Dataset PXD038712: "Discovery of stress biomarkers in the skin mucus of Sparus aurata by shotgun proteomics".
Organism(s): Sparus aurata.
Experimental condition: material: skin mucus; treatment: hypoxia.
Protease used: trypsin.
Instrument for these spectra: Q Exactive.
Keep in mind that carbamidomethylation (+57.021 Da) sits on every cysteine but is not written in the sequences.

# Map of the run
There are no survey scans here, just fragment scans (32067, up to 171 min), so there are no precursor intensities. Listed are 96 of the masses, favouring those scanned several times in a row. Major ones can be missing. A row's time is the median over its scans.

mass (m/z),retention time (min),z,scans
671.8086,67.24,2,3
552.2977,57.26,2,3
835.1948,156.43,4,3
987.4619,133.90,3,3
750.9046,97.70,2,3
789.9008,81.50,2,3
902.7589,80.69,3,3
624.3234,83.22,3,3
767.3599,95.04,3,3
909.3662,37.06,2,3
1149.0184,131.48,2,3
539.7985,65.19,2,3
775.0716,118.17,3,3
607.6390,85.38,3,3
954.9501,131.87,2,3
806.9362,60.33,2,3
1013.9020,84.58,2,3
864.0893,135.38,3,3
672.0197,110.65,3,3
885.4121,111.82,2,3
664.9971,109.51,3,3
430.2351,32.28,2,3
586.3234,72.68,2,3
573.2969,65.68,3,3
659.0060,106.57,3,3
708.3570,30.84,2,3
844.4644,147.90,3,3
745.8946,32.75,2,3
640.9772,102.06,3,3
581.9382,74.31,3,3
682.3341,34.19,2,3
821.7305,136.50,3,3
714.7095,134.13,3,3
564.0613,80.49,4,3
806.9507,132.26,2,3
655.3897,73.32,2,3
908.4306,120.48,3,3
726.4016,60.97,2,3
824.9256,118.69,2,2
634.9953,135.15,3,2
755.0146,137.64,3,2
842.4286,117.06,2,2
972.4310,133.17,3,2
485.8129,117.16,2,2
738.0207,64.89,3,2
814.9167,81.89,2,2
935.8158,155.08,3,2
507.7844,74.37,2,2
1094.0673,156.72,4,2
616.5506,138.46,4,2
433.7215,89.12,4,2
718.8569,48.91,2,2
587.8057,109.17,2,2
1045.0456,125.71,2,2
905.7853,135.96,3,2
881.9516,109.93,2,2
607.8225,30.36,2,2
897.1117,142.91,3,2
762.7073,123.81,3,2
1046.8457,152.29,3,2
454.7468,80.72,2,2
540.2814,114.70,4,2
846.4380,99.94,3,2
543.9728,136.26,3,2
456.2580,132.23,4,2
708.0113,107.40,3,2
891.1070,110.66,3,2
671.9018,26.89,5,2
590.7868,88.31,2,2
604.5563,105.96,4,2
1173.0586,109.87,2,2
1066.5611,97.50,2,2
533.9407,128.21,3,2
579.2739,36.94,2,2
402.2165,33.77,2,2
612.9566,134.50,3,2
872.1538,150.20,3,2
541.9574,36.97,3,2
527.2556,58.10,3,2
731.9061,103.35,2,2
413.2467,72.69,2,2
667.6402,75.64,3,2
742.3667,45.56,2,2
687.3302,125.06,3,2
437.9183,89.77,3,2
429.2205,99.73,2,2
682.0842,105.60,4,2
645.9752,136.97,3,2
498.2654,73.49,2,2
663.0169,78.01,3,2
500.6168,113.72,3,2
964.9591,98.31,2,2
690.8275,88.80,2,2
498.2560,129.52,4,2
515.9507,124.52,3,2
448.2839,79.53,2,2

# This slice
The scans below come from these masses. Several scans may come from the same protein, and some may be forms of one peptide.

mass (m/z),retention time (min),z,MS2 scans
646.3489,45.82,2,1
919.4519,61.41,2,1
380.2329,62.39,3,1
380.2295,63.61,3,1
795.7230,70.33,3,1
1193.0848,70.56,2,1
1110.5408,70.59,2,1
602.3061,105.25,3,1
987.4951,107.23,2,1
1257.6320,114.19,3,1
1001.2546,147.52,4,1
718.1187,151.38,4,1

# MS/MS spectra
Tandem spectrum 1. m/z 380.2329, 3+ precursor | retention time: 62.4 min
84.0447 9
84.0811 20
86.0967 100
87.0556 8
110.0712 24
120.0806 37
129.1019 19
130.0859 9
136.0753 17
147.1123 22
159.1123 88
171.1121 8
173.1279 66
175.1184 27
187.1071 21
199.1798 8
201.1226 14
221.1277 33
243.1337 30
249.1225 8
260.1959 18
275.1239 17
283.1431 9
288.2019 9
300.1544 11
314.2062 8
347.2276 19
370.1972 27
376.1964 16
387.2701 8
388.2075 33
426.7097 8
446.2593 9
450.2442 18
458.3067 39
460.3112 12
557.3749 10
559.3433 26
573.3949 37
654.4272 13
Peptide: HHLPPVAVLR
Confidence: secure, 99%
Runners-up: none found
Assigned peaks:
175.1184 → y1
288.2019 → y2
387.2701 → y3
458.3067 → y4
557.3749 → y5
654.4272 → y6
275.1239 → b2
388.2075 → b3
243.1337 → b4^2
370.1972 → b3-H2O
86.0967 → L/I immonium
110.0712 → H immonium

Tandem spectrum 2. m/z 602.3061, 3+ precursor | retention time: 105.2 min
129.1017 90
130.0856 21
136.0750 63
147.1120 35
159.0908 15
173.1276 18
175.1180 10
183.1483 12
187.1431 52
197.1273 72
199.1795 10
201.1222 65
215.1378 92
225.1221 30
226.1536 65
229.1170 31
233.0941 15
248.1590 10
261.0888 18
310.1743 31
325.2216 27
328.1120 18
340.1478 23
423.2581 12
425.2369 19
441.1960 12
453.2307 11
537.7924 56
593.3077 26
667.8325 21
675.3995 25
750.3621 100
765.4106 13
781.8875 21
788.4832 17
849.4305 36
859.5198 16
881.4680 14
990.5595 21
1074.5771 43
Peptide: ELDIMEPKVPDDIYK
Confidence: secure, 99%
Runners-up: none found
Assigned peaks:
147.1120 → y1
310.1743 → y2
423.2581 → y3
750.3621 → y6
849.4305 → y7
1074.5771 → y9
537.7924 → y9^2
667.8325 → y11^2
781.8875 → y13^2
129.1017 → y1-H2O
130.0856 → y1-NH3
593.3077 → y10-H2O^2
225.1221 → b2-H2O
340.1478 → b3-H2O
453.2307 → b4-H2O
215.1378 → a2
197.1273 → int(VP)
201.1222 → int(LD-CO)
226.1536 → int(PK)
229.1170 → int(LD)
233.0941 → int(ME-CO)
261.0888 → int(ME)
325.2216 → int(PKV)
328.1120 → int(PDD)
441.1960 → int(PDDI)
136.0750 → Y immonium

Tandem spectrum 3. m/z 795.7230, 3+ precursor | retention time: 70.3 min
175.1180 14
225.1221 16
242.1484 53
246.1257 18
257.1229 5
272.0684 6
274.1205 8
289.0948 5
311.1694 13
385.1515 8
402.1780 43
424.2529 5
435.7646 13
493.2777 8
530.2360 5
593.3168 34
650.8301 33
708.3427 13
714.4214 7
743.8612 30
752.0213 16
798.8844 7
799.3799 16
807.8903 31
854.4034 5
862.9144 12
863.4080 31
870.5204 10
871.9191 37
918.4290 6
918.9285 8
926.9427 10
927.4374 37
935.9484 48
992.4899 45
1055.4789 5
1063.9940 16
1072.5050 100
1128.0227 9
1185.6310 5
Peptide: IQCLQQQADDAEDRAQVLQR
Confidence: secure, 99%
Runners-up: none found
Assigned peaks:
175.1180 → y1
714.4214 → y6
870.5204 → y7
435.7646 → y7^2
493.2777 → y8^2
1185.6310 → y10
593.3168 → y10^2
650.8301 → y11^2
708.3427 → y12^2
743.8612 → y13^2
807.8903 → y14^2
871.9191 → y15^2
935.9484 → y16^2
992.4899 → y17^2
1072.5050 → y18^2
242.1484 → b2
402.1780 → b3
798.8844 → y14-H2O^2
799.3799 → y14-NH3^2
862.9144 → y15-H2O^2
863.4080 → y15-NH3^2
926.9427 → y16-H2O^2
927.4374 → y16-NH3^2
1063.9940 → y18-NH3^2
1128.0227 → y19-NH3^2
225.1221 → b2-NH3
385.1515 → b3-NH3
246.1257 → int(CL-CO)
257.1229 → int(QQ)
274.1205 → int(CL)
289.0948 → int(QC)
530.2360 → int(QCLQ)

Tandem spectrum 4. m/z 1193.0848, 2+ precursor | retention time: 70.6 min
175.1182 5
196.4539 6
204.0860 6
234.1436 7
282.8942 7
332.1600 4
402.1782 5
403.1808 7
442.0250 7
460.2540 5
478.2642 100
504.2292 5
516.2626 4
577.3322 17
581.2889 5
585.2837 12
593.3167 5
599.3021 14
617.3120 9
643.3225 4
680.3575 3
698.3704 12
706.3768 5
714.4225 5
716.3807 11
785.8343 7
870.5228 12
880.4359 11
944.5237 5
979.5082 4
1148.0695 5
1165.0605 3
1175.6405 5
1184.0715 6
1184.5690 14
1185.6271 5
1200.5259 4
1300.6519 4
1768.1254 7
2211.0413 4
Same neutral mass as scan 3, at another charge and at about the same time. Recurring here: scan 3's b3, y1, y6, y7, y10 and y10^2.
Peptide: IQCLQQQADDAEDRAQVLQR
Confidence: probable, 90%
Runners-up: none found
Assigned peaks:
175.1182 → y1
714.4225 → y6
870.5228 → y7
1185.6271 → y10
593.3167 → y10^2
1300.6519 → y11
402.1782 → b3
643.3225 → b5
1200.5259 → b10
2211.0413 → b19
1184.0715 → precursor-H2O^2
1184.5690 → precursor-NH3^2

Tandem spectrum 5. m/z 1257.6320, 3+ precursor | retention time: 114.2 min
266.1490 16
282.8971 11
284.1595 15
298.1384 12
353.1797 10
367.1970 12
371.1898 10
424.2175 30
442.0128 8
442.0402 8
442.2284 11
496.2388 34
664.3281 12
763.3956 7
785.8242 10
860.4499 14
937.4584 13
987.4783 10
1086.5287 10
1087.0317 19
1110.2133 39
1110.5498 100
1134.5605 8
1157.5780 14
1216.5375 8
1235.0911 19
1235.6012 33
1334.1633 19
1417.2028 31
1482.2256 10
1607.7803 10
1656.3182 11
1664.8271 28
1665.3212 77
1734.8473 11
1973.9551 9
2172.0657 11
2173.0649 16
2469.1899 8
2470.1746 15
Peptide: VQMTPSQGIPAGAPHVGQPLLEPDDPEADQHNRLR
Confidence: uncertain, 60%
Runners-up: SPVSAPPTAEPAPVPAEPTPAAPEENRPFSWASVTSK isolated at M+1 (outside chance, 15%)
Assigned peaks for the first candidate:
1235.6012 → y10
1607.7803 → y30^2
1656.3182 → y31^2
1110.5498 → b11
1417.2028 → b28^2
298.1384 → int(PEA)

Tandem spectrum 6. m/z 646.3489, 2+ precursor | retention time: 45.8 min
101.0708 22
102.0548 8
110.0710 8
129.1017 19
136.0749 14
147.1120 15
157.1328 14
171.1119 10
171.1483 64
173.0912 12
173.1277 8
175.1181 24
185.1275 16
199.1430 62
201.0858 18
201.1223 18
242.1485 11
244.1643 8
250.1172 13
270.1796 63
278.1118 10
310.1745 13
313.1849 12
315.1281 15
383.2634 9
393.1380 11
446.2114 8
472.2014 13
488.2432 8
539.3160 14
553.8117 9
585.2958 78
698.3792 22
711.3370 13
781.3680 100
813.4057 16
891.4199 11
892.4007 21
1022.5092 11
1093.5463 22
Peptide: VVALQPSSAEYK
Confidence: secure, 99%
Runners-up: none found
Assigned peaks:
147.1120 → y1
310.1745 → y2
781.3680 → y7
1022.5092 → y9
1093.5463 → y10
199.1430 → b2
270.1796 → b3
383.2634 → b4
129.1017 → y1-H2O
891.4199 → y8-H2O
892.4007 → y8-NH3
446.2114 → y8-H2O^2
171.1483 → a2
157.1328 → int(AL-CO)
171.1119 → int(VA)
185.1275 → int(AL)
242.1485 → int(LQ)
313.1849 → int(ALQ)
472.2014 → int(PSSAE)
101.0708 → Q immonium
102.0548 → E immonium
136.0749 → Y immonium
Probably co-isolated: AENYDIPPTDR/2 at m/z 645.80, with y1 175.1181, b2 201.0858, b3 315.1281, y4 488.2432, y5 585.2958, y6 698.3792, y7 813.4057

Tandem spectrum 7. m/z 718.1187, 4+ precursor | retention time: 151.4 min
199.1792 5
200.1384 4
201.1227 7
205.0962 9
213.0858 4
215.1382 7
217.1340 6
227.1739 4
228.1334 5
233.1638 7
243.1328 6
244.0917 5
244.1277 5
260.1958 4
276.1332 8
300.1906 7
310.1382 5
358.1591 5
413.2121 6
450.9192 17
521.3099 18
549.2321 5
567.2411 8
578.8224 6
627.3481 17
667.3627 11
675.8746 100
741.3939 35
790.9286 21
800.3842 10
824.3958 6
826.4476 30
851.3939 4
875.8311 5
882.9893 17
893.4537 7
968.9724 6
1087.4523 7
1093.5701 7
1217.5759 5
Peptide: none found

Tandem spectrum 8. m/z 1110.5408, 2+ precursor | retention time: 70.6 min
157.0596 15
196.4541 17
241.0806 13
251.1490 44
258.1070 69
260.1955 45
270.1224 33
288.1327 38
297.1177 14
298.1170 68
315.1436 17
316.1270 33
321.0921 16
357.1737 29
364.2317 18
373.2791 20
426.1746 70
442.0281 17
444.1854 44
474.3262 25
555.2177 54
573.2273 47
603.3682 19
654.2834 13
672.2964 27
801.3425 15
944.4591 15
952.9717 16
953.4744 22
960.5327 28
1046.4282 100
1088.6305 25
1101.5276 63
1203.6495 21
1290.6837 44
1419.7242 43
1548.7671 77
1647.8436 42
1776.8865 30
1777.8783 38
Peptide: EWQEVEESDKTQQETLLK
Confidence: secure, 99%
Runners-up: none found
Assigned peaks:
260.1955 → y2
373.2791 → y3
474.3262 → y4
603.3682 → y5
960.5327 → y8
1088.6305 → y9
1203.6495 → y10
1290.6837 → y11
1419.7242 → y12
1548.7671 → y13
1647.8436 → y14
1776.8865 → y15
952.9717 → y16^2
316.1270 → b2
444.1854 → b3
573.2273 → b4
672.2964 → b5
801.3425 → b6
944.4591 → y16-NH3^2
298.1170 → b2-H2O
426.1746 → b3-H2O
555.2177 → b4-H2O
654.2834 → b5-H2O
288.1327 → a2
1101.5276 → precursor-H2O^2
258.1070 → int(QE)
315.1436 → int(WQ)
357.1737 → int(QEV)
953.4744 → y16^2 isotope
1777.8783 → y15 isotope

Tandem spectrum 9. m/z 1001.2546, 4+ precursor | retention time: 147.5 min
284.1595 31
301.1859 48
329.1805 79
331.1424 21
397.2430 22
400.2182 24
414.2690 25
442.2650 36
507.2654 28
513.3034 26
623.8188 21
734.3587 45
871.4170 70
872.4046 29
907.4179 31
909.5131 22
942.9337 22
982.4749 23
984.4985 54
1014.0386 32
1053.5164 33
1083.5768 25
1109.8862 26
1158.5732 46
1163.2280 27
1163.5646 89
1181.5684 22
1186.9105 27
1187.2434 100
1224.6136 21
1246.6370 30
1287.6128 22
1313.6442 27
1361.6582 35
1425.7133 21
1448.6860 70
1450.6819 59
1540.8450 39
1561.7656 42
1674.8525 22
Peptide: SGALLACGIVNSGVRNECDPALALLSDYVLHNSNIMR isolated at M+2
Confidence: probable, 90%
Runners-up: none found
Assigned peaks:
734.3587 → y6
871.4170 → y7
984.4985 → y8
1083.5768 → y9
1246.6370 → y10
623.8188 → y10^2
1361.6582 → y11
1448.6860 → y12
1561.7656 → y13
1674.8525 → y14
1014.0386 → y18^2
1109.8862 → y30^3
1163.2280 → y31^3
1186.9105 → y32^3
1224.6136 → y33^3
329.1805 → b4
442.2650 → b5
513.3034 → b6
1163.5646 → b23^2
1450.6819 → b28-NH3^2
301.1859 → a4
414.2690 → a5
331.1424 → int(CGI)
1187.2434 → y32^3 isotope

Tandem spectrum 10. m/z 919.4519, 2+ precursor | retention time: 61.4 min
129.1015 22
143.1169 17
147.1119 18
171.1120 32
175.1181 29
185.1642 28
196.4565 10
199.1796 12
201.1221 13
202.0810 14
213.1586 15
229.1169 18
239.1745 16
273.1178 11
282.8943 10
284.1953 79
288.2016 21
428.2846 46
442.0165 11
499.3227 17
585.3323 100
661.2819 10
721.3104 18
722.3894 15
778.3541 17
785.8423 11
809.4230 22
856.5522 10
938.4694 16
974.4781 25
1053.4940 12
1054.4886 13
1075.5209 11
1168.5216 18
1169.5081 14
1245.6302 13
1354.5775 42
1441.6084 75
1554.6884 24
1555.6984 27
Peptide: GIIISGEDDESHPAEIR
Confidence: secure, 99%
Runners-up: none found
Assigned peaks:
175.1181 → y1
288.2016 → y2
585.3323 → y5
722.3894 → y6
809.4230 → y7
938.4694 → y8
1053.4940 → y9
1168.5216 → y10
1354.5775 → y12
1441.6084 → y13
721.3104 → y13^2
1554.6884 → y14
171.1120 → b2
284.1953 → b3
143.1169 → a2
201.1221 → int(IS)
1054.4886 → y9 isotope
1555.6984 → y14 isotope

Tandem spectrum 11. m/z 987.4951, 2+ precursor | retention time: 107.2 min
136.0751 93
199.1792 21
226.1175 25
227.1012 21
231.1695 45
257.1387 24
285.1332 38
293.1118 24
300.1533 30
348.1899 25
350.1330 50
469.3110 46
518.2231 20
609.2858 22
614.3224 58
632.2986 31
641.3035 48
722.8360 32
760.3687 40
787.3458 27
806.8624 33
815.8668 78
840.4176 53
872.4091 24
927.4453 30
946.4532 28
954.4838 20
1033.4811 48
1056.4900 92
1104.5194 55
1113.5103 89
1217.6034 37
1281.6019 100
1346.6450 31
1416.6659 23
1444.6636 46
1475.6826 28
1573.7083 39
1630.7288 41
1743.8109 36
Peptide: LLGSQEELASWGHEYVR
Confidence: probable, 90%
Runners-up: none found
Assigned peaks:
760.3687 → y6
946.4532 → y7
1033.4811 → y8
1104.5194 → y9
1217.6034 → y10
1346.6450 → y11
1475.6826 → y12
199.1792 → a2
136.0751 → Y immonium
Probably co-isolated: LQRESPESEGPAYEGLVL/2 at m/z 987.49, with y2 231.1695, b5 614.3224, b7 840.4176, b8 927.4453, b9 1056.4900, b10 1113.5103, b12 1281.6019, b13 1444.6636, b14 1573.7083, b15 1630.7288, b16 1743.8109

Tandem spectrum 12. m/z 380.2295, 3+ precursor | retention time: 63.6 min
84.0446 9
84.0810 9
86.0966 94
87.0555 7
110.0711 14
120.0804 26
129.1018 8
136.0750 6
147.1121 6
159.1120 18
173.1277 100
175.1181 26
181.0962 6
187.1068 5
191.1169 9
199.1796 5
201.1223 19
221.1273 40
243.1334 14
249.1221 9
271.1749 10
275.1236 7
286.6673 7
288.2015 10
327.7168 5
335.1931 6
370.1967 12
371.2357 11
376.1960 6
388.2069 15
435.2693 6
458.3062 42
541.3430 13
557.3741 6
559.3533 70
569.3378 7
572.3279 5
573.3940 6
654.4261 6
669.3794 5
The same precursor as scan 1. The peaks in common include scan 1's b2, b3, b4^2, y1, y2, y4, y5 and y6.
Peptide: HHLPPVAVLR
Confidence: probable, 90%
Runners-up: none found
Assigned peaks:
175.1181 → y1
288.2015 → y2
458.3062 → y4
557.3741 → y5
654.4261 → y6
327.7168 → y6^2
275.1236 → b2
388.2069 → b3
243.1334 → b4^2
271.1749 → y2-NH3
370.1967 → b3-H2O
86.0966 → L/I immonium
110.0711 → H immonium

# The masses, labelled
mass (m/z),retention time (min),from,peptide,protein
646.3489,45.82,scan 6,VVALQPSSAEYK,Poly [ADP-ribose] polymerase (A0A671W2U7)
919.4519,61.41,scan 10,GIIISGEDDESHPAEIR,PITHD1
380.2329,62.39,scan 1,HHLPPVAVLR,EEF1E1
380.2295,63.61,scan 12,HHLPPVAVLR,EEF1E1
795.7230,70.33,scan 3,IQCLQQQADDAEDRAQVLQR,TPM4
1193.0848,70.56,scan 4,IQCLQQQADDAEDRAQVLQR,TPM4
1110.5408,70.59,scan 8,EWQEVEESDKTQQETLLK,PSMD2
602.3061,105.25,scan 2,ELDIMEPKVPDDIYK,PSMD2
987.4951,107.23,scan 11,LLGSQEELASWGHEYVR,PSMD2
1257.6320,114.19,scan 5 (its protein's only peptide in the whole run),VQMTPSQGIPAGAPHVGQPLLEPDDPEADQHNRLR (uncertain),"non-specific serine/threonine protein kinase (A0A671VSZ7), if the peptide is right (rests on one peptide)"
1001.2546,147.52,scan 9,SGALLACGIVNSGVRNECDPALALLSDYVLHNSNIMR isolated at M+2,PSMD2
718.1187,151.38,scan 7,not assigned,-

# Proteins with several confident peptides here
- Scans 2, 8, 9 and 11: 4 peptides of 26S proteasome non-ATPase regulatory subunit 2 (PSMD2, A0A671XJV0). These scans cover residues 140-156, 165-182, 332-346 and 438-474 of its 906 residues.